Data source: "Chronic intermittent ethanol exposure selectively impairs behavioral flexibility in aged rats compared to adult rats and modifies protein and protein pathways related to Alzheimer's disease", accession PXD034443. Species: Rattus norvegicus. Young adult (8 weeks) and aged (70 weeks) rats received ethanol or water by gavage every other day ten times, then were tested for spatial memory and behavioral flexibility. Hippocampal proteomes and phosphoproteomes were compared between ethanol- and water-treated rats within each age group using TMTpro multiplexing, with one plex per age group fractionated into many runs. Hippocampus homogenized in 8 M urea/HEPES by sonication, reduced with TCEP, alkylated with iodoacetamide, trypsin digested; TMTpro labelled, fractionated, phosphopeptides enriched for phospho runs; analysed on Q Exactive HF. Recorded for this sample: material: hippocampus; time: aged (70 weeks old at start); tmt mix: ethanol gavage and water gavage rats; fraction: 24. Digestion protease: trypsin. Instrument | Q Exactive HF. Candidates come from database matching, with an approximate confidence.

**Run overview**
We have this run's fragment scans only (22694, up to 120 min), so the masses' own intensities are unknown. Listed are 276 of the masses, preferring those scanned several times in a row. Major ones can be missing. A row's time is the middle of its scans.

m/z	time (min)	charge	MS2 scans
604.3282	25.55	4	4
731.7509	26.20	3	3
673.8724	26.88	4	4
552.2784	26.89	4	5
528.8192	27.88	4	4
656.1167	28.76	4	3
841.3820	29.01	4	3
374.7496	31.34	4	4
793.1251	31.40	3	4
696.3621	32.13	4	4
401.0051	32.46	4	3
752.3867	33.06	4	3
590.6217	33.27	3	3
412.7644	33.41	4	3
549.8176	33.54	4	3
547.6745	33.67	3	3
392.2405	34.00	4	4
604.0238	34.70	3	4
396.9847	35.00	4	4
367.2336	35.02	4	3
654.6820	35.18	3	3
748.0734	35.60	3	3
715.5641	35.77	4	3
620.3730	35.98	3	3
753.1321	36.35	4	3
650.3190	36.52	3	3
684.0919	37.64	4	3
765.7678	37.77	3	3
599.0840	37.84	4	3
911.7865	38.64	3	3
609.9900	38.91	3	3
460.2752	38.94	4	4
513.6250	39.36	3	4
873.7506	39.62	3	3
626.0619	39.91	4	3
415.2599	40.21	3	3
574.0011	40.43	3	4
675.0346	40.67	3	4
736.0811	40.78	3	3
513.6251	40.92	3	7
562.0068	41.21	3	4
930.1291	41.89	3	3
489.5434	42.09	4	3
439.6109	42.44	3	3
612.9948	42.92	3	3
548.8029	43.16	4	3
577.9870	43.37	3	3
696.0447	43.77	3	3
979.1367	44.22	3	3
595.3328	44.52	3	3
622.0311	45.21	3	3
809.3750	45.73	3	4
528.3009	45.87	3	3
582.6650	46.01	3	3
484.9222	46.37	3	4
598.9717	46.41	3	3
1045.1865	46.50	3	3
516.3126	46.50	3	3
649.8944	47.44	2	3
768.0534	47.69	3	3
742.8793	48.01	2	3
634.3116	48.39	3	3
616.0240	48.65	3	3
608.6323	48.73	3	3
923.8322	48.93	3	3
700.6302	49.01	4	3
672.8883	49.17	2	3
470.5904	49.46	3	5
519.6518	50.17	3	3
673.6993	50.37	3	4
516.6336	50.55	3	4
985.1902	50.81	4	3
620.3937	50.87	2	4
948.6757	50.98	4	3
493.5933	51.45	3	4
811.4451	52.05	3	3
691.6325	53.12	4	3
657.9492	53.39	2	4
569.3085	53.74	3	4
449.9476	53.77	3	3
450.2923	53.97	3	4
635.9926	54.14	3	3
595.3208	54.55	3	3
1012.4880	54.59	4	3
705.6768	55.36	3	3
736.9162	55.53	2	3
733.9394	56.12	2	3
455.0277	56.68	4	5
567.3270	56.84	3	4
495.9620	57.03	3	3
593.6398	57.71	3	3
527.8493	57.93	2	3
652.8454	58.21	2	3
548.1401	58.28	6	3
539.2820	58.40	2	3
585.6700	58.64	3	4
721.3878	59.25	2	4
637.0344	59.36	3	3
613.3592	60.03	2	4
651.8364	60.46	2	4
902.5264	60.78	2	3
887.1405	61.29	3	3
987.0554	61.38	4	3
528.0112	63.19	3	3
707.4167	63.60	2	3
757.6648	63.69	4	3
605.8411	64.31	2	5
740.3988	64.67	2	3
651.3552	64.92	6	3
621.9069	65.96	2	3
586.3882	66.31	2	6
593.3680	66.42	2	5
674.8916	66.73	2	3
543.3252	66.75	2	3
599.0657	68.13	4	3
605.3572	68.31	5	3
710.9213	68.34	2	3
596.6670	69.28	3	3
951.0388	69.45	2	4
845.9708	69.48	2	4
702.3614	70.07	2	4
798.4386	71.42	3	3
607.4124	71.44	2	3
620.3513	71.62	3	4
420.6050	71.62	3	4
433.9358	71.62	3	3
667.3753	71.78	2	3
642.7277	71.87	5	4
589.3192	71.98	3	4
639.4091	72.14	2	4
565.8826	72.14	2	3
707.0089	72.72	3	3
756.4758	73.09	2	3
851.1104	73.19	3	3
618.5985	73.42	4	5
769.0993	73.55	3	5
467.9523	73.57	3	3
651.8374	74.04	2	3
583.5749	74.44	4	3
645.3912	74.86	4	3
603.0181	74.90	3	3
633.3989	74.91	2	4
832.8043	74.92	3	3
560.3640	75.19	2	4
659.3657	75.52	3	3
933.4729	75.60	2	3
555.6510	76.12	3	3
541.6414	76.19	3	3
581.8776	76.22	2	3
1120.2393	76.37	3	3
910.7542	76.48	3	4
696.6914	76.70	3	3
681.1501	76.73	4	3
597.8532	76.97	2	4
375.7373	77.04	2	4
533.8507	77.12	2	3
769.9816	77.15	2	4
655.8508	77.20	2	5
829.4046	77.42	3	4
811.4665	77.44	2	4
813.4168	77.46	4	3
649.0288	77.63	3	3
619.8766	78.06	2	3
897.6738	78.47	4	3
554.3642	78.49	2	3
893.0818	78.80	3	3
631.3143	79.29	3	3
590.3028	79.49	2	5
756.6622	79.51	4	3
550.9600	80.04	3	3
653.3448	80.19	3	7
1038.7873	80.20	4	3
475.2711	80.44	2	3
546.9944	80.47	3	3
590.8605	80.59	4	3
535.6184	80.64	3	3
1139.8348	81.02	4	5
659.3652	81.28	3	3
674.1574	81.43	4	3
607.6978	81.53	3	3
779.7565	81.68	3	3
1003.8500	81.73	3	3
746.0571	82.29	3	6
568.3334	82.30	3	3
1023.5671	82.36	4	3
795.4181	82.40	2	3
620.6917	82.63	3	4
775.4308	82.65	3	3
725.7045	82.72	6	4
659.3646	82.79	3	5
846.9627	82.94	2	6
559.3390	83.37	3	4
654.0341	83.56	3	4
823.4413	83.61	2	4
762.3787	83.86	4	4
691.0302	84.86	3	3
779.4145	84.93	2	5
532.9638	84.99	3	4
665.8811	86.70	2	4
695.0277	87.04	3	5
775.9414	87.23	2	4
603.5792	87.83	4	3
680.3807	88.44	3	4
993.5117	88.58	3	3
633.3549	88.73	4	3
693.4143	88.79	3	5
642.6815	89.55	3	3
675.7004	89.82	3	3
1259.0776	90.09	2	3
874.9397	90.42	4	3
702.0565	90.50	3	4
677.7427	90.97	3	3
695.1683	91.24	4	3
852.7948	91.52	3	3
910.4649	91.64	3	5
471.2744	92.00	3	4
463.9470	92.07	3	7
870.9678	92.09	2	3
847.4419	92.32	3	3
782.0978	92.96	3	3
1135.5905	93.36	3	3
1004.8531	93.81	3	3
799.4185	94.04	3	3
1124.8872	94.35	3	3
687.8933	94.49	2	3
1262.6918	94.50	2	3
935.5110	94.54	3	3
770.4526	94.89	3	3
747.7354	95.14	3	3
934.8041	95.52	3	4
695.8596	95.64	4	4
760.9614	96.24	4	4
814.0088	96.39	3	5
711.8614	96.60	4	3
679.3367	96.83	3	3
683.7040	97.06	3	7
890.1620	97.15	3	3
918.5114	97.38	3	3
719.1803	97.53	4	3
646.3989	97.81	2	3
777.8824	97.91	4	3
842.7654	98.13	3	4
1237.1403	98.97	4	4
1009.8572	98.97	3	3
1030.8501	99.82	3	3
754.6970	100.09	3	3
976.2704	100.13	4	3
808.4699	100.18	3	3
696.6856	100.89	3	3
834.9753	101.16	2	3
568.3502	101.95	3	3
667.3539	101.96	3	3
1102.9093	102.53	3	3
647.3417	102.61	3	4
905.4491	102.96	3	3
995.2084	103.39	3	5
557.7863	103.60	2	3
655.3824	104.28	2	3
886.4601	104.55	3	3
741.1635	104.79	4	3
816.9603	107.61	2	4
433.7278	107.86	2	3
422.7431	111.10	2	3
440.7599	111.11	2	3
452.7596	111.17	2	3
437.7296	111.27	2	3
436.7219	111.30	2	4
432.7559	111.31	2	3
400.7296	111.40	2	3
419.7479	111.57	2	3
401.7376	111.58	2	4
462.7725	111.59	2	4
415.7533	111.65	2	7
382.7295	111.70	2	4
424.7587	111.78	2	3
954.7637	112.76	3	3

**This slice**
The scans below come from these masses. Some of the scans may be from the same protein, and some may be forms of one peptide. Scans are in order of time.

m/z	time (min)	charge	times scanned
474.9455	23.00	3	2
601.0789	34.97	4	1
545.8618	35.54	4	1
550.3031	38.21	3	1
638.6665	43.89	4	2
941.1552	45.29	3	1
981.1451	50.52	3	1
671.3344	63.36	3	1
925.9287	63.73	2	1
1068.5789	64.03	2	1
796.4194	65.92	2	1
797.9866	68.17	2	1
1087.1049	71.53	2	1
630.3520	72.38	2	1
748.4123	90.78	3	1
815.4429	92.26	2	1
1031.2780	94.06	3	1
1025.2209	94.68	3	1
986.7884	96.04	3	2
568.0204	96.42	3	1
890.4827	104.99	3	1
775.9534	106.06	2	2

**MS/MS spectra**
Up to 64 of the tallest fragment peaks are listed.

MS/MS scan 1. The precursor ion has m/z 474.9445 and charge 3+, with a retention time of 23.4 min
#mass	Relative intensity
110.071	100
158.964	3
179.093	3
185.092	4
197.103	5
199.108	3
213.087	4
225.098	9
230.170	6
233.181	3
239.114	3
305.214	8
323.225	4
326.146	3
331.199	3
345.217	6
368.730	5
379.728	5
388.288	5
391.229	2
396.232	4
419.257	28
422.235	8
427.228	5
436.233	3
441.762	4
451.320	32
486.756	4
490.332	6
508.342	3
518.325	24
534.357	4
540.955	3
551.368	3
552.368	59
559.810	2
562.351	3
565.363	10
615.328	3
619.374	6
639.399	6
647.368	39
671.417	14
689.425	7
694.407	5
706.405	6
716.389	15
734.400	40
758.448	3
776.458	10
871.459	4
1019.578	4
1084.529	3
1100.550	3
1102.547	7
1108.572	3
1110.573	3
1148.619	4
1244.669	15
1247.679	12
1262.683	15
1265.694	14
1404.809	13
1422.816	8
Peak annotations: 451.320 -> y(1) +K(tmtpro); 552.368 -> y(2) +T; 689.425 -> y(3) +H; 345.217 -> y(3)(2+); 776.458 -> y(4) +S; 419.257 -> b(1) +(tmtpro)-N; 518.325 -> b(2) +V; 647.368 -> b(3) +E; 734.400 -> b(4) +S; 871.459 -> b(5) +H; 436.233 -> b(5)(2+); 486.756 -> b(6)(2+) +T; 534.357 -> y(2)-18; 671.417 -> y(3)-18; 758.448 -> y(4)-18; 379.728 -> y(4)-18(2+); 716.389 -> b(4)-18; 427.228 -> b(5)-18(2+); 490.332 -> a(2); 619.374 -> a(3); 706.405 -> a(4); 1422.816 -> parent; 197.103 -> internal SH-28; 225.098 -> internal SH; 239.114 -> internal HT; 326.146 -> internal SHT; 110.071 -> immonium H; 305.214 -> whole tag
Putative IDs: {"(tmtpro)-NVESHTK(tmtpro)": 0.99}
From: Dolichyl-diphosphooligosaccharide--protein glycosyltransferase subunit 1 (Rpn1, P07153)

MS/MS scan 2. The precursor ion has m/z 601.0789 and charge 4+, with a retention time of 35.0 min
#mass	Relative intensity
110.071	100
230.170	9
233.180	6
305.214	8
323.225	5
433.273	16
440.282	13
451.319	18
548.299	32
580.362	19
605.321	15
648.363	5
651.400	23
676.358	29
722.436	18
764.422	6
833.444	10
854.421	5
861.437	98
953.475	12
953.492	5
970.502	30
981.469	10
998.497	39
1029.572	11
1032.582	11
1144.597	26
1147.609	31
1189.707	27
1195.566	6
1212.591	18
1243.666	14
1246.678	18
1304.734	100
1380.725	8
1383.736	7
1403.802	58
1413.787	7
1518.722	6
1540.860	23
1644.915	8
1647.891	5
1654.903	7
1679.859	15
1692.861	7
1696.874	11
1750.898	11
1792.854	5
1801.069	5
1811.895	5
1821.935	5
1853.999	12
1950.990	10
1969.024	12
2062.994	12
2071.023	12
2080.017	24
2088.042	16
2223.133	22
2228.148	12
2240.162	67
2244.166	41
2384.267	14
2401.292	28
Peak annotations: -
Putative IDs: no confident match

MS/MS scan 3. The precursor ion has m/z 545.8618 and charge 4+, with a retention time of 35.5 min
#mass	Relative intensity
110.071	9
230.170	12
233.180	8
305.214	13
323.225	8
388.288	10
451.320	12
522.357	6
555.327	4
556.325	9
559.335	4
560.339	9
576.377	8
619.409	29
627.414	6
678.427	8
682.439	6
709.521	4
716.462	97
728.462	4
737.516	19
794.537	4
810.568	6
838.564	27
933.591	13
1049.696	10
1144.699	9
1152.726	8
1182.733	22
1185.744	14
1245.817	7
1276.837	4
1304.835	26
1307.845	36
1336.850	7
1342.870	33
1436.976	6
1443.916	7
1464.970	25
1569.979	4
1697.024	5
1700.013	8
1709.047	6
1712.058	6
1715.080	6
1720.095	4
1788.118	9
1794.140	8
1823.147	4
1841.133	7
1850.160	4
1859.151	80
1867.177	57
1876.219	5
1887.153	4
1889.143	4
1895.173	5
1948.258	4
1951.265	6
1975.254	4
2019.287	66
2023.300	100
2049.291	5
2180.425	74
Peak annotations: 451.320 -> y(1) +K(tmtpro); 522.357 -> y(2) +A; 619.409 -> y(3) +P; 716.462 -> y(4) +P; 1245.817 -> y(6) +PK(tmtpro); 1342.870 -> y(7) +P; 1443.916 -> y(8) +T; 737.516 -> b(1) +(tmtpro)-K(tmtpro); 838.564 -> b(2) +T; 1464.970 -> b(5) +PPK(tmtpro); 709.521 -> a(1); 810.568 -> a(2); 1436.976 -> a(5); 2180.425 -> parent; 627.414 -> internal PPK(tmtpro); 728.462 -> internal TPPK(tmtpro); 305.214 -> whole tag
Putative IDs: {"(tmtpro)-K(tmtpro)TPPK(tmtpro)PPAK(tmtpro)": 0.99}
From: Nucleolar and coiled-body phosphoprotein 1 (Nolc1, P41777)

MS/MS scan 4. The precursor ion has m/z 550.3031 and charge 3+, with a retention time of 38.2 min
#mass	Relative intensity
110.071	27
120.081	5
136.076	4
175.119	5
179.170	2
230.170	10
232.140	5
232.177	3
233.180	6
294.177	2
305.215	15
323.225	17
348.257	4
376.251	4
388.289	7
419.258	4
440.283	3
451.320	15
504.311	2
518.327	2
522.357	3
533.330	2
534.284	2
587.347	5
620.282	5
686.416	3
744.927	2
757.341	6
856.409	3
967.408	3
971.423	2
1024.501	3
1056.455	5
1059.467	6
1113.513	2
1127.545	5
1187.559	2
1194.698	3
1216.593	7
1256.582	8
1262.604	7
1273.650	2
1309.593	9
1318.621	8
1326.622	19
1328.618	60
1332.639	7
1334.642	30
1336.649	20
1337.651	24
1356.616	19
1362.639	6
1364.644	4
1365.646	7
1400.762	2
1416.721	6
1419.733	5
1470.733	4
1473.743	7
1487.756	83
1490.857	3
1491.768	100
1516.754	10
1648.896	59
Peak annotations: -
Putative IDs: not identified

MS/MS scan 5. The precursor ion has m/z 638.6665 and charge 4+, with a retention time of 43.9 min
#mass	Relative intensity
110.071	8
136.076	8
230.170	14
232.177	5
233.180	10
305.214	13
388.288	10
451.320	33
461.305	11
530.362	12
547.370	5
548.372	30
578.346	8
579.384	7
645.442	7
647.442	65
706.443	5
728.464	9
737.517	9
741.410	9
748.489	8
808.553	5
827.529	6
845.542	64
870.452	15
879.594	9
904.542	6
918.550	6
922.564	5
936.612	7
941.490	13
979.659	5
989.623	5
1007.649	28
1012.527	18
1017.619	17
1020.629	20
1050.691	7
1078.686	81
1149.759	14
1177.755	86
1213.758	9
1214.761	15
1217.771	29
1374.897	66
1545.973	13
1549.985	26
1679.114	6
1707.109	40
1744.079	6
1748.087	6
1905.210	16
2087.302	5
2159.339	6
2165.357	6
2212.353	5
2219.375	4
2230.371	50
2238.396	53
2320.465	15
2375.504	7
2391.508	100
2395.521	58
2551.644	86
Peak annotations: 451.320 -> y(1) +K(tmtpro); 647.442 -> y(3) +PV; 748.489 -> y(4) +T; 845.542 -> y(5) +P; 1374.897 -> y(7) +PK(tmtpro); 737.517 -> b(1) +(tmtpro)-K(tmtpro); 808.553 -> b(2) +A; 879.594 -> b(3) +A; 936.612 -> b(4) +G; 1007.649 -> b(5) +A; 1078.686 -> b(6) +A; 1177.755 -> b(7) +V; 1707.109 -> b(9) +PK(tmtpro); 1905.210 -> b(11) +PT; 827.529 -> y(5)-18; 979.659 -> a(5); 1050.691 -> a(6); 1149.759 -> a(7); 1679.114 -> a(9); 2551.644 -> parent; 530.362 -> internal PK(tmtpro); 728.464 -> internal PK(tmtpro)PT; 305.214 -> whole tag
Putative IDs: {"(tmtpro)-K(tmtpro)AAGAAVPK(tmtpro)PTPVK(tmtpro)": 0.98}
From: Nucleolar and coiled-body phosphoprotein 1 (Nolc1, P41777)

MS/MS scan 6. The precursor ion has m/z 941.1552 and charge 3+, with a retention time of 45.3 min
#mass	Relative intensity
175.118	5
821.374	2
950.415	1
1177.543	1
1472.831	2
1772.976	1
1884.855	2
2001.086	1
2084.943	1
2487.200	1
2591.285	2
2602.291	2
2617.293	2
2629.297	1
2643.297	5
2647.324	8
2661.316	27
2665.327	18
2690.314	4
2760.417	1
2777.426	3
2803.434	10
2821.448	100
Peak annotations: 175.118 -> y(1) +R; 821.374 -> y(8); 950.415 -> y(9) +E; 1177.543 -> y(12) +GAV; 2084.943 -> y(22); 1472.831 -> b(9); 1772.976 -> b(13); 2001.086 -> b(15) +VE; 2647.324 -> b(22); 2821.448 -> parent
Putative IDs: {"(tmtpro)-K(tmtpro)AEGAALSNATGAVESTSQAGDR with a sodium ion in place of a proton (+21.982 Da) (unlocalised)": 0.40, "something unlisted": 0.60}
From: Protein kinase C and casein kinase substrate in neurons protein 1 (Pacsin1, Q9Z0W5), if the peptide is right

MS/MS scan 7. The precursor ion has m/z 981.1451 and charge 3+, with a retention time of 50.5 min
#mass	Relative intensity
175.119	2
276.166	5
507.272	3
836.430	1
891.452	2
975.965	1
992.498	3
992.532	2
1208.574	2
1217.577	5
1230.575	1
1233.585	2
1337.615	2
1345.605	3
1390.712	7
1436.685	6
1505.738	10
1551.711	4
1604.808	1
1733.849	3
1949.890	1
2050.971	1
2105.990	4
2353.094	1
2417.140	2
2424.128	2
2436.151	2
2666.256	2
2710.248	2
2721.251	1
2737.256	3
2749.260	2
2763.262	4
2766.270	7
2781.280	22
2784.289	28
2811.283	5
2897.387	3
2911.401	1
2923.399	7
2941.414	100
Peak annotations: 175.119 -> y(1) +R; 276.166 -> y(2) +T; 891.452 -> y(9); 992.498 -> y(10) +T; 1208.574 -> y(12) +SE; 1337.615 -> y(13) +E; 1436.685 -> y(14) +V; 1551.711 -> y(15) +D; 2105.990 -> y(20); 507.272 -> b(2) +(tmtpro)-SD; 836.430 -> b(5) +ISE; 992.532 -> b(6) +R; 1390.712 -> b(10); 1505.738 -> b(11) +D; 1604.808 -> b(12) +V; 1733.849 -> b(13) +E; 2050.971 -> b(16) +SET; 2353.094 -> b(20); 2424.128 -> b(21) +A; 2666.256 -> b(23) +LE; 2417.140 -> y(23)-18; 2941.414 -> parent
Putative IDs: {"(tmtpro)-SDISERPSVDDVESETGSTGALETR": 0.99}
From: C2CD2-like (C2cd2l, F7EUW3)

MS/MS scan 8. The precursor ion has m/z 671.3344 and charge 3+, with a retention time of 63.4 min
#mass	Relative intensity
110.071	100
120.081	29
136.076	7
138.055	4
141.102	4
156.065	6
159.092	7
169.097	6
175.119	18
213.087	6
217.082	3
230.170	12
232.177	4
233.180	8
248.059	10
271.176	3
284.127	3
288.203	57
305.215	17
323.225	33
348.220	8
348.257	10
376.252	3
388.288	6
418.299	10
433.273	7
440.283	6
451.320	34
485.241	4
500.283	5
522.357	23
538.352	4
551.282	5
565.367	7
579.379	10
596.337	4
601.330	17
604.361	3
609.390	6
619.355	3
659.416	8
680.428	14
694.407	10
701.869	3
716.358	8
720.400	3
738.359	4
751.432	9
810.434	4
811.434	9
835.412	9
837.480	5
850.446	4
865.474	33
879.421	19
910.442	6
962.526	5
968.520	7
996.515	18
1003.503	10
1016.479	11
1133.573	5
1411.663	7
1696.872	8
Peak annotations: 175.119 -> y(1) +R; 288.203 -> y(2) +I; 500.283 -> y(4) +PD; 601.330 -> y(5) +T; 716.358 -> y(6) +D; 879.421 -> y(7) +Y; 1016.479 -> y(8) +H; 418.299 -> b(1) +(tmtpro)-L; 565.367 -> b(2) +F; 694.407 -> b(3) +E; 751.432 -> b(4) +G; 865.474 -> b(5) +N; 996.515 -> b(6) +M; 1133.573 -> b(7) +H; 1411.663 -> b(9) +YD; 271.176 -> y(2)-17; 910.442 -> b(13)-18(2+); 837.480 -> a(5); 968.520 -> a(6); 213.087 -> internal PD; 217.082 -> internal DT; 110.071 -> immonium H; 120.081 -> immonium F; 136.076 -> immonium Y; 305.215 -> whole tag
Putative IDs: {"(tmtpro)-LFEGNMHYDTPDIR": 0.99}
From: Neuropilin-2 (Nrp2, O35276)

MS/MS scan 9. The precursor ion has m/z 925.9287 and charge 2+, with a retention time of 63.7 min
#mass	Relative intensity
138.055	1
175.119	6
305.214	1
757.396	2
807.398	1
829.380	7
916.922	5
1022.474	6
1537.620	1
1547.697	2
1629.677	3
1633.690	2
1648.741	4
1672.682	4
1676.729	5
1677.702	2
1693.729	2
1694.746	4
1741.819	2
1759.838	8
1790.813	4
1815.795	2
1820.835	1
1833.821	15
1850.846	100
Peak annotations: 175.119 -> y(1) +R; 1022.474 -> y(8); 829.380 -> b(4); 1547.697 -> b(10); 1676.729 -> b(11) +E; 1648.741 -> a(11); 916.922 -> parent-18(2+); 1850.846 -> parent; 305.214 -> whole tag
Putative IDs: {"(tmtpro)-LC(cam)NDLMSC(cam)VQER with a sodium ion in place of a proton (+21.982 Da); the site is not settled": 0.40, "something unlisted": 0.60}
From: Protein kinase C and casein kinase substrate in neurons protein 1 (Pacsin1, Q9Z0W5), if the peptide is right

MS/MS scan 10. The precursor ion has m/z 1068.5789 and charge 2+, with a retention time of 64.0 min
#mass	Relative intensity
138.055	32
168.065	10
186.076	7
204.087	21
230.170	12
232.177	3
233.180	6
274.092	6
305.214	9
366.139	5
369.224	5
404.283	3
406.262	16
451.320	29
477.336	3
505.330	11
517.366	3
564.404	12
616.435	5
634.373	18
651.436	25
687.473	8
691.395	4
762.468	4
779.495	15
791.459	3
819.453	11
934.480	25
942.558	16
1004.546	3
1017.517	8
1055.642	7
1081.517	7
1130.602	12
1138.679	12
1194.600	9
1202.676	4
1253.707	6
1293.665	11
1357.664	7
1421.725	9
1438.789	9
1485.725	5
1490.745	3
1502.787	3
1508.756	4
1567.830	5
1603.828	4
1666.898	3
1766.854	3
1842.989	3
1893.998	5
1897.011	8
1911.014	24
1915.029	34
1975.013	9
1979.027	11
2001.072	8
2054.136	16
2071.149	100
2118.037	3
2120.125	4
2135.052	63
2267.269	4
Peak annotations: 451.320 -> y(1) +K(tmtpro); 564.404 -> y(2) +L; 651.436 -> y(3) +S; 779.495 -> y(4) +Q; 942.558 -> y(5) +Y; 1055.642 -> y(6) +L; 1202.676 -> y(7) +M(ox); 1502.787 -> y(10) +GQD; 406.262 -> b(1) +(tmtpro)-T; 505.330 -> b(2) +V; 634.373 -> b(3) +E; 691.395 -> b(4) +G; 819.453 -> b(5) +Q; 934.480 -> b(6) +D; 1081.517 -> b(7) +M(ox); 1194.600 -> b(8) +L; 1357.664 -> b(9) +Y; 1485.725 -> b(10) +Q; 762.468 -> y(4)-17; 1138.679 -> y(7)-64; 1253.707 -> y(8)-64; 1438.789 -> y(10)-64; 1567.830 -> y(11)-64; 1666.898 -> y(12)-64; 1017.517 -> b(7)-64; 1130.602 -> b(8)-64; 1293.665 -> b(9)-64; 1421.725 -> b(10)-64; 1508.756 -> b(11)-64; 477.336 -> a(2); 791.459 -> a(5); 305.214 -> whole tag
Putative IDs: {"(tmtpro)-TVEGQDM(ox)LYQSLK(tmtpro)": 0.99}
From: AP-1 complex subunit beta-1 (Ap1b1, P52303)

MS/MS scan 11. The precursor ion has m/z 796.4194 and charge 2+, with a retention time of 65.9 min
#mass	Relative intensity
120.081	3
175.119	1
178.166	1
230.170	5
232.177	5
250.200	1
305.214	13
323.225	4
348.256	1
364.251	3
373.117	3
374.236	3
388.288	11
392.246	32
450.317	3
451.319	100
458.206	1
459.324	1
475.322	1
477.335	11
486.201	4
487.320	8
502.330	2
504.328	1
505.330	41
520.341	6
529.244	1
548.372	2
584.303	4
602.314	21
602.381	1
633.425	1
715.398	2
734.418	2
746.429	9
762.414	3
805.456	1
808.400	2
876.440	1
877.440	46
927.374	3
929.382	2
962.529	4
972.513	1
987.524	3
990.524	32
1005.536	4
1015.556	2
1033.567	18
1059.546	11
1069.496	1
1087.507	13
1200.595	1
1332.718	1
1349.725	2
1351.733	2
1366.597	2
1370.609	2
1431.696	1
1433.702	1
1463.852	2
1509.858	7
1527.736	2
Peak annotations: 451.319 -> y(1) +K(tmtpro); 602.314 -> y(2) +C(triox); 715.398 -> y(3) +I; 1087.507 -> y(6) +PC(cam)D; 1200.595 -> y(7) +L; 392.246 -> b(1) +(tmtpro)-S; 505.330 -> b(2) +L; 602.381 -> b(3) +P; 762.414 -> b(4) +C(cam); 877.440 -> b(5) +D; 990.524 -> b(6) +I; 584.303 -> y(2)-18; 1069.496 -> y(6)-18; 487.320 -> b(2)-18; 972.513 -> b(6)-18; 364.251 -> a(1); 477.335 -> a(2); 734.418 -> a(4); 962.529 -> a(6); 373.117 -> internal PC(cam)D; 486.201 -> internal LPC(cam)D; 305.214 -> whole tag
Putative IDs: {"(tmtpro)-SLPC(cam)DIC(triox)K(tmtpro)": 0.90}
From: Prosaposin (Psap, P10960)

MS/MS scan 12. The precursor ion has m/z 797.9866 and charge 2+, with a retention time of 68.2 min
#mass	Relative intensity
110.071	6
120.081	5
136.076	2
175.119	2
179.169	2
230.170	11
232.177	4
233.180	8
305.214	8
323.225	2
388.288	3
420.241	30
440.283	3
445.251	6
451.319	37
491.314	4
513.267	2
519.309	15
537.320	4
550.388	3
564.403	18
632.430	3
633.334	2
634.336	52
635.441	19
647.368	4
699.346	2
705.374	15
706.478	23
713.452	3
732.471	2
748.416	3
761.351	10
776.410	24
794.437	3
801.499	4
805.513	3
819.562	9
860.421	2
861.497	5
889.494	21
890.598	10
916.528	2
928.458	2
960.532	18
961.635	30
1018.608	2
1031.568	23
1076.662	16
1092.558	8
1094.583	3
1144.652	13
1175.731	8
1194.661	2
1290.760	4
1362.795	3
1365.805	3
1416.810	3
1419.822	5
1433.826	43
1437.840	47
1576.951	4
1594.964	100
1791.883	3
Peak annotations: 451.319 -> y(1) +K(tmtpro); 564.403 -> y(2) +I; 635.441 -> y(3) +A; 706.478 -> y(4) +A; 819.562 -> y(5) +I; 890.598 -> y(6) +A; 961.635 -> y(7) +A; 1076.662 -> y(8) +N(deam); 1175.731 -> y(9) +V; 420.241 -> b(1) +(tmtpro)-D; 519.309 -> b(2) +V; 634.336 -> b(3) +N(deam); 705.374 -> b(4) +A; 776.410 -> b(5) +A; 889.494 -> b(6) +I; 960.532 -> b(7) +A; 1031.568 -> b(8) +A; 1144.652 -> b(9) +I; 491.314 -> a(2); 748.416 -> a(5); 861.497 -> a(6); 1594.964 -> parent; 305.214 -> whole tag
Putative IDs: {"(tmtpro)-DVN(deam)AAIAAIK(tmtpro)": 0.99}
From: Tubulin alpha-4A chain (Tuba4a, Q5XIF6)

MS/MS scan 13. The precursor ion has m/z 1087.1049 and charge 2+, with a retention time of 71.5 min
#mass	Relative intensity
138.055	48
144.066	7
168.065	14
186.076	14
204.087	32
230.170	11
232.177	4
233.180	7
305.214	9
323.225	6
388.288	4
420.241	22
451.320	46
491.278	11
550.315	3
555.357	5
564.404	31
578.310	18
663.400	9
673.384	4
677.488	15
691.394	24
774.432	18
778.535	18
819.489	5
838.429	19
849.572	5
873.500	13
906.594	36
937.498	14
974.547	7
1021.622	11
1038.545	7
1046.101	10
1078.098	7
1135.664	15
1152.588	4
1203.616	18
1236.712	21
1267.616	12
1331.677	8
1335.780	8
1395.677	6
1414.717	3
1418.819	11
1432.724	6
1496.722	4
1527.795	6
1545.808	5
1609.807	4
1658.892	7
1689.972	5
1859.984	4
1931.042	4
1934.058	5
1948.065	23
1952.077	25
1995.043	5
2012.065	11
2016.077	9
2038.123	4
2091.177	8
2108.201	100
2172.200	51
Peak annotations: 451.320 -> y(1) +K(tmtpro); 564.404 -> y(2) +L; 677.488 -> y(3) +I; 778.535 -> y(4) +T; 849.572 -> y(5) +A; 906.594 -> y(6) +G; 1021.622 -> y(7) +D; 1135.664 -> y(8) +N; 1236.712 -> y(9) +T; 1335.780 -> y(10) +V; 420.241 -> b(1) +(tmtpro)-D; 491.278 -> b(2) +A; 578.310 -> b(3) +S; 691.394 -> b(4) +L; 838.429 -> b(5) +M(ox); 937.498 -> b(6) +V; 1038.545 -> b(7) +T; 1152.588 -> b(8) +N; 1267.616 -> b(9) +D; 1395.677 -> b(11) +GA; 1496.722 -> b(12) +T; 1609.807 -> b(13) +I; 1418.819 -> y(11)-64; 1689.972 -> y(14)-64; 673.384 -> b(4)-18; 774.432 -> b(5)-64; 873.500 -> b(6)-64; 974.547 -> b(7)-64; 1203.616 -> b(9)-64; 1331.677 -> b(11)-64; 1432.724 -> b(12)-64; 1545.808 -> b(13)-64; 1658.892 -> b(14)-64; 550.315 -> a(3); 663.400 -> a(4); 1078.098 -> parent-18(2+); 305.214 -> whole tag
Putative IDs: {"(tmtpro)-DASLM(ox)VTNDGATILK(tmtpro)": 0.99}
From: T-complex protein 1 subunit beta (Cct2, Q5XIM9)

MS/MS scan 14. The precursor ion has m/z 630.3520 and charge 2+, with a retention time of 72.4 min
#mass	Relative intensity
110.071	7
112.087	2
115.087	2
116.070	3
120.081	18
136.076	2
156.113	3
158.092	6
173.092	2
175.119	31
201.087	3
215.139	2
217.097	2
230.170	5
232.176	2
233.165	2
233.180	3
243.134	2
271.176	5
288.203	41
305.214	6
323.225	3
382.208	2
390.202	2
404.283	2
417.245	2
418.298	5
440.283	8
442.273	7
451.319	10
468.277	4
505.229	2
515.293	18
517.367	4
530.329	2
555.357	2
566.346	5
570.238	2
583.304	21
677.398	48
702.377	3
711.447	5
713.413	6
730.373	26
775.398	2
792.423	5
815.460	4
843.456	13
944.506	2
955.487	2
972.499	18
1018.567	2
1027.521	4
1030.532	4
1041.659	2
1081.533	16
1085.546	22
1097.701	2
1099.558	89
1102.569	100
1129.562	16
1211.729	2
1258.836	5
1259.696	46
Peak annotations: 175.119 -> y(1) +R; 288.203 -> y(2) +I; 417.245 -> y(3) +E; 530.329 -> y(4) +I; 677.398 -> y(5) +F; 792.423 -> y(6) +D; 468.277 -> b(1) +(tmtpro)-Y; 583.304 -> b(2) +D; 730.373 -> b(3) +F; 843.456 -> b(4) +I; 972.499 -> b(5) +E; 158.092 -> y(1)-17; 271.176 -> y(2)-17; 775.398 -> y(6)-17; 440.283 -> a(1); 702.377 -> a(3); 815.460 -> a(4); 944.506 -> a(5); 1259.696 -> parent; 390.202 -> internal FIE; 505.229 -> internal DFIE; 112.087 -> immonium R-17; 120.081 -> immonium F; 136.076 -> immonium Y; 305.214 -> whole tag
Putative IDs: {"(tmtpro)-YDFIEIR": 0.99}
From: Neuropilin-2 (Nrp2, O35276)

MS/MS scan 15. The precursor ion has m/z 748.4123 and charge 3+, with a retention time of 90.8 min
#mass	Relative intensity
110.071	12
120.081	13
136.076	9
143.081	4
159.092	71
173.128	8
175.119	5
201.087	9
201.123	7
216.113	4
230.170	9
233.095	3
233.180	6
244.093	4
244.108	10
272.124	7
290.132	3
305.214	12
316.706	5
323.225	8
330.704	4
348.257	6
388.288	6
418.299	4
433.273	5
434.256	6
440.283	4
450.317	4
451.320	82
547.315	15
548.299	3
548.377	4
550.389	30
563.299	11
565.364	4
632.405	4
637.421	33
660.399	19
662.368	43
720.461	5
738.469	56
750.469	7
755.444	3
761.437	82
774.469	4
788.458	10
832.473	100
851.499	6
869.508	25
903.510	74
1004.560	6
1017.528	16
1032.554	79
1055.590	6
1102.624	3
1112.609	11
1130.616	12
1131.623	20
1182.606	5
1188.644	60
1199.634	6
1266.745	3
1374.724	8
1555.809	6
Peak annotations: 451.320 -> y(1) +K(tmtpro); 550.389 -> y(2) +V; 637.421 -> y(3) +S; 738.469 -> y(4) +T; 869.508 -> y(5) +M; 1055.590 -> y(6) +W; 1112.609 -> y(7) +G; 434.256 -> b(1) +(tmtpro)-E; 563.299 -> b(2) +E; 662.368 -> b(3) +V; 761.437 -> b(4) +V; 832.473 -> b(5) +A; 903.510 -> b(6) +A; 1032.554 -> b(7) +E; 1131.623 -> b(8) +V; 1188.644 -> b(9) +G; 1374.724 -> b(10) +W; 720.461 -> y(4)-18; 851.499 -> y(5)-18; 548.299 -> y(7)-17(2+); 1004.560 -> a(7); 143.081 -> internal AA; 201.087 -> internal AE; 216.113 -> internal GW-28; 233.095 -> internal MT; 244.108 -> internal GW; 272.124 -> internal AAE; 159.092 -> immonium W; 305.214 -> whole tag
Putative IDs: {"(tmtpro)-EEVVAAEVGWMTSVK(tmtpro)": 0.99}
From: Calcium-activated potassium channel subunit alpha-1 (Kcnma1, Q62976)

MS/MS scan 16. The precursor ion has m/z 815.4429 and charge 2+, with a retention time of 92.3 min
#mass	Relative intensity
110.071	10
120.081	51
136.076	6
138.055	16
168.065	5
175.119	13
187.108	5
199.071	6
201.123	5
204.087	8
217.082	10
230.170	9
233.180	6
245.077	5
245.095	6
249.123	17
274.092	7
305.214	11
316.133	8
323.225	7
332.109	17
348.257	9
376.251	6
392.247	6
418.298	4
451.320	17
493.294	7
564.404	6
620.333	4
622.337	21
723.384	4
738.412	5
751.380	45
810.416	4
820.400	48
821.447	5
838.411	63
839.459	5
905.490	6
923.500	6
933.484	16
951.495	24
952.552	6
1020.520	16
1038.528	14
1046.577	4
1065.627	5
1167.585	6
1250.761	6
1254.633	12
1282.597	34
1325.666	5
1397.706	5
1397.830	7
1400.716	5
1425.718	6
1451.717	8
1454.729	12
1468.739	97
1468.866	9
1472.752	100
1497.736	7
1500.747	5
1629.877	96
Peak annotations: 175.119 -> y(1) +R; 1254.633 -> y(10); 376.251 -> b(1) +(tmtpro)-A; 738.412 -> b(4) +SFQ; 839.459 -> b(5) +T; 952.552 -> b(6) +L; 1065.627 -> b(7) +I; 821.447 -> b(5)-18; 348.257 -> a(1); 1629.877 -> parent; 120.081 -> immonium F; 305.214 -> whole tag
Putative IDs: {"(tmtpro)-ASFQTLIQMMR": 0.90}
From: Inositol 1,4,5-trisphosphate-gated calcium channel ITPR1 (Itpr1, P29994)

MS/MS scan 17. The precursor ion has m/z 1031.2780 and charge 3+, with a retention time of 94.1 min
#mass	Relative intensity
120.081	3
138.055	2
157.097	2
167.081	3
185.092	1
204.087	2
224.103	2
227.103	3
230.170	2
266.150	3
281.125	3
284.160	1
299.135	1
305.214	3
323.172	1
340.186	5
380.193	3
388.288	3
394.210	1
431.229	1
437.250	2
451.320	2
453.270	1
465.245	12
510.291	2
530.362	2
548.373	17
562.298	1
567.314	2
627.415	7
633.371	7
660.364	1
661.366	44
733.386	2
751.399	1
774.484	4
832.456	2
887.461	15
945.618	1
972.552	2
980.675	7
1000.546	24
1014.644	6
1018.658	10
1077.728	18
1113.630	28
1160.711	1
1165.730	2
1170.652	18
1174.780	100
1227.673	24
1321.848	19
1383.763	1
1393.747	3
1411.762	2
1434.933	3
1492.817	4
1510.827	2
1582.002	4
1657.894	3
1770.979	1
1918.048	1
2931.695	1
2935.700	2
Peak annotations: 451.320 -> y(1) +K(tmtpro); 548.373 -> y(2) +P; 980.675 -> y(3) +K(tmtpro); 1077.728 -> y(4) +P; 1174.780 -> y(5) +P; 1321.848 -> y(6) +F; 1434.933 -> y(7) +I; 1582.002 -> y(8) +F; 465.245 -> b(1) +(tmtpro)-C(cam); 562.298 -> b(2) +P; 661.366 -> b(3) +V; 887.461 -> b(5) +PE; 1000.546 -> b(6) +L; 1113.630 -> b(7) +L; 1170.652 -> b(8) +G; 1227.673 -> b(9) +G; 1411.762 -> b(11) +PS; 1510.827 -> b(12) +V; 1657.894 -> b(13) +F; 1770.979 -> b(14) +I; 1918.048 -> b(15) +F; 530.362 -> y(2)-18; 1393.747 -> b(11)-18; 1492.817 -> b(12)-18; 437.250 -> a(1); 633.371 -> a(3); 972.552 -> a(6); 1383.763 -> a(11); 157.097 -> internal PS-28; 167.081 -> internal PS-18; 185.092 -> internal PS; 227.103 -> internal PE; 266.150 -> internal PSV-18; 284.160 -> internal PSV; 299.135 -> internal GGPS; 340.186 -> internal PEL; 431.229 -> internal PSVF; 453.270 -> internal PELL; 510.291 -> internal PELLG; 567.314 -> internal PELLGG; 627.415 -> internal PPK(tmtpro); 774.484 -> internal FPPK(tmtpro); 120.081 -> immonium F; 305.214 -> whole tag
Putative IDs: {"(tmtpro)-C(cam)PVPELLGGPSVFIFPPK(tmtpro)PK(tmtpro)": 0.99}
From: Ig gamma-2B chain C region (Igh-1a, P20761)

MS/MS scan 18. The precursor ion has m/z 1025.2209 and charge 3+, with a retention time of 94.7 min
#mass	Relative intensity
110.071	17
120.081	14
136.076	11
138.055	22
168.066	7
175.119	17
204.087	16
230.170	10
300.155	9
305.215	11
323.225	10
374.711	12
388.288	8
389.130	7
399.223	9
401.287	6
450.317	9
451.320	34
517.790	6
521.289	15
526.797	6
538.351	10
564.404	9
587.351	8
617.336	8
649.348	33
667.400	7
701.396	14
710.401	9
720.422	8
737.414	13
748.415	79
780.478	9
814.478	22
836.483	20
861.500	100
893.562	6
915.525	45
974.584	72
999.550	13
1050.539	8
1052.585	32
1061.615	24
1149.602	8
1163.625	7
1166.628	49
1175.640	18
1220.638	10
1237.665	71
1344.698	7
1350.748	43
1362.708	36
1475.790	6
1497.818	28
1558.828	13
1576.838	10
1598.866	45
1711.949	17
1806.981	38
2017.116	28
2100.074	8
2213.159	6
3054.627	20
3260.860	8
Peak annotations: 175.119 -> y(1) +R; 401.287 -> y(3) +IL; 587.351 -> y(5) +GE; 701.396 -> y(6) +N; 814.478 -> y(7) +L; 915.525 -> y(8) +T; 1052.585 -> y(9) +H; 526.797 -> y(9)(2+); 1166.628 -> y(10) +N; 1237.665 -> y(11) +A; 1350.748 -> y(12) +L; 1497.818 -> y(13) +F; 1598.866 -> y(14) +T; 1711.949 -> y(15) +I; 2100.074 -> y(19); 1050.539 -> y(19)(2+); 2213.159 -> y(20) +L; 1163.625 -> y(21)(2+) +L; 521.289 -> b(2) +(tmtpro)-TD; 649.348 -> b(3) +Q; 748.415 -> b(4) +V; 861.500 -> b(5) +L; 974.584 -> b(6) +L; 1061.615 -> b(7) +S; 1362.708 -> b(10) +DGE; 1475.790 -> b(11) +I; 1576.838 -> b(12) +T; 517.790 -> y(9)-18(2+); 1149.602 -> y(10)-17; 1220.638 -> y(11)-17; 1344.698 -> b(10)-18; 1558.828 -> b(12)-18; 720.422 -> a(4); 300.155 -> internal GEI; 389.130 -> internal SDGE; 110.071 -> immonium H; 120.081 -> immonium F; 305.215 -> whole tag
Putative IDs: {"(tmtpro)-TDQVLLSDGEITFLANHTLNGEILR": 0.99}
From: Guanine nucleotide exchange factor C9orf72 homolog (C9orf72, Q66HC3)

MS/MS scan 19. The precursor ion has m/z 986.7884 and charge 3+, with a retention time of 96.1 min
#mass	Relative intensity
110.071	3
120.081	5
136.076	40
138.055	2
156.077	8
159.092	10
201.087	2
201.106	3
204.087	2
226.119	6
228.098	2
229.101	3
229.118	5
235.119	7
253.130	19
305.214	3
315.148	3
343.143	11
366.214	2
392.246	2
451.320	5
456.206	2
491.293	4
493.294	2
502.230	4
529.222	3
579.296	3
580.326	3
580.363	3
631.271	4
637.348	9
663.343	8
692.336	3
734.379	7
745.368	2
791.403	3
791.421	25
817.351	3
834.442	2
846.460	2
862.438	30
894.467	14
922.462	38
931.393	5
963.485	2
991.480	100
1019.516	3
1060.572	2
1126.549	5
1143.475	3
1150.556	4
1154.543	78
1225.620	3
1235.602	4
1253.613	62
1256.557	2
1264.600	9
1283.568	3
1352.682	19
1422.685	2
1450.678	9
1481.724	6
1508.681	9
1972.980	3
Peak annotations: 156.077 -> y(1) +H; 253.130 -> y(2) +P; 366.214 -> y(3) +L; 692.336 -> y(6) +NPD; 1283.568 -> y(10); 1508.681 -> y(12) +PQ; 392.246 -> b(1) +(tmtpro)-S; 493.294 -> b(2) +T; 580.326 -> b(3) +S; 637.348 -> b(4) +G; 791.421 -> b(6) +PG; 922.462 -> b(7) +M; 1019.516 -> b(8) +P; 1150.556 -> b(9) +M; 1264.600 -> b(10) +N; 1450.678 -> b(11) +W; 235.119 -> y(2)-18; 894.467 -> a(7); 1422.685 -> a(11); 343.143 -> internal PMN; 502.230 -> internal PQFE; 529.222 -> internal PMNW; 631.271 -> internal PQFEE; 817.351 -> internal PQFEEW; 110.071 -> immonium H; 120.081 -> immonium F; 159.092 -> immonium W; 305.214 -> whole tag
Putative IDs: {"(tmtpro)-STSGPGMPMNWPQFEEWNPDLPH": 0.99}
From: Protein kinase C and casein kinase substrate in neurons protein 1 (Pacsin1, Q9Z0W5)

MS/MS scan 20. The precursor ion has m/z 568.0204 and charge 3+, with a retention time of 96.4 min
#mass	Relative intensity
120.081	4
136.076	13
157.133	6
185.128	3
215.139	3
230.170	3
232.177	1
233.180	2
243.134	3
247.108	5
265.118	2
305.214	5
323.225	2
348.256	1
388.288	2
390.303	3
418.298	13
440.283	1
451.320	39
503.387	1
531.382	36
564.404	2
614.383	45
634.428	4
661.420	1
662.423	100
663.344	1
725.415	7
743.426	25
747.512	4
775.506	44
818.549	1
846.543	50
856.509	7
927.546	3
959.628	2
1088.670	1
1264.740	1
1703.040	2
Peak annotations: 451.320 -> y(1) +K(tmtpro); 614.383 -> y(2) +Y; 743.426 -> y(3) +E; 856.509 -> y(4) +I; 927.546 -> y(5) +A; 418.298 -> b(1) +(tmtpro)-L; 531.382 -> b(2) +L; 662.423 -> b(3) +M; 775.506 -> b(4) +I; 846.543 -> b(5) +A; 959.628 -> b(6) +I; 1088.670 -> b(7) +E; 725.415 -> y(3)-18; 390.303 -> a(1); 503.387 -> a(2); 634.428 -> a(3); 747.512 -> a(4); 818.549 -> a(5); 157.133 -> internal IA-28; 185.128 -> internal IA; 215.139 -> internal IE-28; 243.134 -> internal IE; 136.076 -> immonium Y; 305.214 -> whole tag
Putative IDs: {"(tmtpro)-LLMIAIEYK(tmtpro)": 0.99}
From: Calcium-activated potassium channel subunit alpha-1 (Kcnma1, Q62976)

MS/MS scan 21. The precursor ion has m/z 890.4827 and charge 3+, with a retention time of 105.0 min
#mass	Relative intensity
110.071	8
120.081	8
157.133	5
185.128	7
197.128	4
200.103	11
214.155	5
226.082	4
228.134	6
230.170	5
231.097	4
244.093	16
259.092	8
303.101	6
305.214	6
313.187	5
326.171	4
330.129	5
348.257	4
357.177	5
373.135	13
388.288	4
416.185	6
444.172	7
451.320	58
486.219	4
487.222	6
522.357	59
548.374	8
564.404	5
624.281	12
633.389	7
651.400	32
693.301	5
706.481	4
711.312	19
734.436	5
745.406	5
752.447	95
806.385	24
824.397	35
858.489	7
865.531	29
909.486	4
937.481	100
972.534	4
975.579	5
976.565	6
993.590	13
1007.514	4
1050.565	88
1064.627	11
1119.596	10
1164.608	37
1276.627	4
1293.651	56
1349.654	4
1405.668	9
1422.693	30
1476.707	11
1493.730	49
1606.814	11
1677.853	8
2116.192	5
Peak annotations: -
Putative IDs: unknown

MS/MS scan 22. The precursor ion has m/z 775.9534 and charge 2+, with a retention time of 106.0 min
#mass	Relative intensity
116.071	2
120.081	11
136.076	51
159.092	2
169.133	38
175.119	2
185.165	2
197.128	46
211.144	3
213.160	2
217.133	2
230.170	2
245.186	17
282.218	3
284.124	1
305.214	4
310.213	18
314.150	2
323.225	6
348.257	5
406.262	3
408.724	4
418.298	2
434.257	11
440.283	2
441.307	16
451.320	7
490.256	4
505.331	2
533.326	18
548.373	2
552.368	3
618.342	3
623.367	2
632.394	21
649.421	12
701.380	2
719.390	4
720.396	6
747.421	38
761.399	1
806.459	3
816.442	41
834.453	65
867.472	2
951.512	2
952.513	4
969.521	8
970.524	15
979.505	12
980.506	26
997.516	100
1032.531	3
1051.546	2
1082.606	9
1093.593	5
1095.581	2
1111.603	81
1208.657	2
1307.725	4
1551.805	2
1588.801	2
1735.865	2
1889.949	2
Peak annotations: 245.186 -> y(2) +IL; 441.307 -> y(4) +PV; 434.257 -> b(1) +(tmtpro)-E; 533.326 -> b(2) +V; 632.394 -> b(3) +V; 747.421 -> b(4) +D; 834.453 -> b(5) +S; 997.516 -> b(6) +Y; 816.442 -> b(5)-18; 979.505 -> b(6)-18; 406.262 -> a(1); 505.331 -> a(2); 806.459 -> a(5); 969.521 -> a(6); 169.133 -> internal PV-28; 185.165 -> internal VI-28; 197.128 -> internal PV; 211.144 -> internal LP; 213.160 -> internal VI; 310.213 -> internal LPV; 136.076 -> immonium Y; 305.214 -> whole tag
Putative IDs: {"(tmtpro)-EVVDSYLPVIL": 0.99}
From: Prosaposin (Psap, P10960)

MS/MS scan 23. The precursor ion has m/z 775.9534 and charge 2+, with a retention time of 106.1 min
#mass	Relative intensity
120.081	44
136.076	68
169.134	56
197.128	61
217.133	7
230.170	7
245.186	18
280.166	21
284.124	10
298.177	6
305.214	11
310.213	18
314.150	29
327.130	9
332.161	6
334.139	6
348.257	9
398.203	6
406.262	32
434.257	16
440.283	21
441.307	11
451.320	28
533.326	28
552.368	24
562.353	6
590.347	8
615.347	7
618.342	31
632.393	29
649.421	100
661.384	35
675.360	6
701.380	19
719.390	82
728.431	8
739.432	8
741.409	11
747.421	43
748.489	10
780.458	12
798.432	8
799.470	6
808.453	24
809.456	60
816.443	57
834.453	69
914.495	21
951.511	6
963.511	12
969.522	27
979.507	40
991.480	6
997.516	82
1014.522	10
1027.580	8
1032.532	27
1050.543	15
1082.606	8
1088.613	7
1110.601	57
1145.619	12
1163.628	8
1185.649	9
The same precursor as scan 22 and at about the same time. Recurring here: scan 22's b(1), b(2), b(3), b(4), b(5), b(6), y(2) and y(4).
Peak annotations: 245.186 -> y(2) +IL; 441.307 -> y(4) +PV; 434.257 -> b(1) +(tmtpro)-E; 533.326 -> b(2) +V; 632.393 -> b(3) +V; 747.421 -> b(4) +D; 834.453 -> b(5) +S; 997.516 -> b(6) +Y; 1110.601 -> b(7) +L; 816.443 -> b(5)-18; 979.507 -> b(6)-18; 406.262 -> a(1); 969.522 -> a(6); 1082.606 -> a(7); 310.213 -> internal LPV; 136.076 -> immonium Y; 305.214 -> whole tag
Putative IDs: {"(tmtpro)-EVVDSYLPVIL": 0.99}
From: Prosaposin (Psap, P10960)

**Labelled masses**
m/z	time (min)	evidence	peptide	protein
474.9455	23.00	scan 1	(tmtpro)-NVESHTK(tmtpro)	Rpn1
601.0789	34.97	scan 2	unknown	-
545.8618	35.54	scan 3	(tmtpro)-K(tmtpro)TPPK(tmtpro)PPAK(tmtpro)	Nolc1
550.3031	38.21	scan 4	unknown	-
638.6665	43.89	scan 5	(tmtpro)-K(tmtpro)AAGAAVPK(tmtpro)PTPVK(tmtpro)	Nolc1
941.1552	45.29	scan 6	(tmtpro)-K(tmtpro)AEGAALSNATGAVESTSQAGDR and a sodium ion in place of a proton (+21.982 Da), position not fixed by the fragments (only a guess)	Pacsin1, if the peptide is right
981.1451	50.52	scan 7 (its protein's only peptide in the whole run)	(tmtpro)-SDISERPSVDDVESETGSTGALETR	C2cd2l (rests on one peptide)
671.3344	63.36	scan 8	(tmtpro)-LFEGNMHYDTPDIR	Nrp2
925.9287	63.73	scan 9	(tmtpro)-LC(cam)NDLMSC(cam)VQER + a sodium ion in place of a proton (+21.982 Da) (site open) (only a guess)	Pacsin1, if the peptide is right
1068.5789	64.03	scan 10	(tmtpro)-TVEGQDM(ox)LYQSLK(tmtpro)	Ap1b1
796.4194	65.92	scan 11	(tmtpro)-SLPC(cam)DIC(triox)K(tmtpro)	Psap
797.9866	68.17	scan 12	(tmtpro)-DVN(deam)AAIAAIK(tmtpro)	Tuba4a
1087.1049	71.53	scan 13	(tmtpro)-DASLM(ox)VTNDGATILK(tmtpro)	Cct2
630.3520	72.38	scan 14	(tmtpro)-YDFIEIR	Nrp2
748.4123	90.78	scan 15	(tmtpro)-EEVVAAEVGWMTSVK(tmtpro)	Kcnma1
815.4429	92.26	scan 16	(tmtpro)-ASFQTLIQMMR	Itpr1
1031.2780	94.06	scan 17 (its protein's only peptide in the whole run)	(tmtpro)-C(cam)PVPELLGGPSVFIFPPK(tmtpro)PK(tmtpro)	Igh-1a (rests on one peptide)
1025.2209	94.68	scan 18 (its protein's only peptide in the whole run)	(tmtpro)-TDQVLLSDGEITFLANHTLNGEILR	C9orf72 (rests on one peptide)
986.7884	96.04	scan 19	(tmtpro)-STSGPGMPMNWPQFEEWNPDLPH	Pacsin1
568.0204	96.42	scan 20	(tmtpro)-LLMIAIEYK(tmtpro)	Kcnma1
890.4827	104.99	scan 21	unknown	-
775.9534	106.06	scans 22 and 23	(tmtpro)-EVVDSYLPVIL	Psap

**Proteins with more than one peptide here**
- Scans 3 and 5: 2 peptides of Nucleolar and coiled-body phosphoprotein 1 (Nolc1, P41777). These scans cover residues 492-500 and 502-515 of its 704 residues.
- Scans 8 and 14: 2 peptides of Neuropilin-2 (Nrp2, O35276). These scans cover residues 85-91 and 548-561 of its 925 residues.
- Scans 11, 22 and 23: 2 peptides of Prosaposin (Psap, P10960). These scans cover residues 60-67 and 108-118 of its 554 residues.
- Scans 15 and 20: 2 peptides of Calcium-activated potassium channel subunit alpha-1 (Kcnma1, Q62976). These scans cover residues 150-164 and 629-637 of its 1209 residues.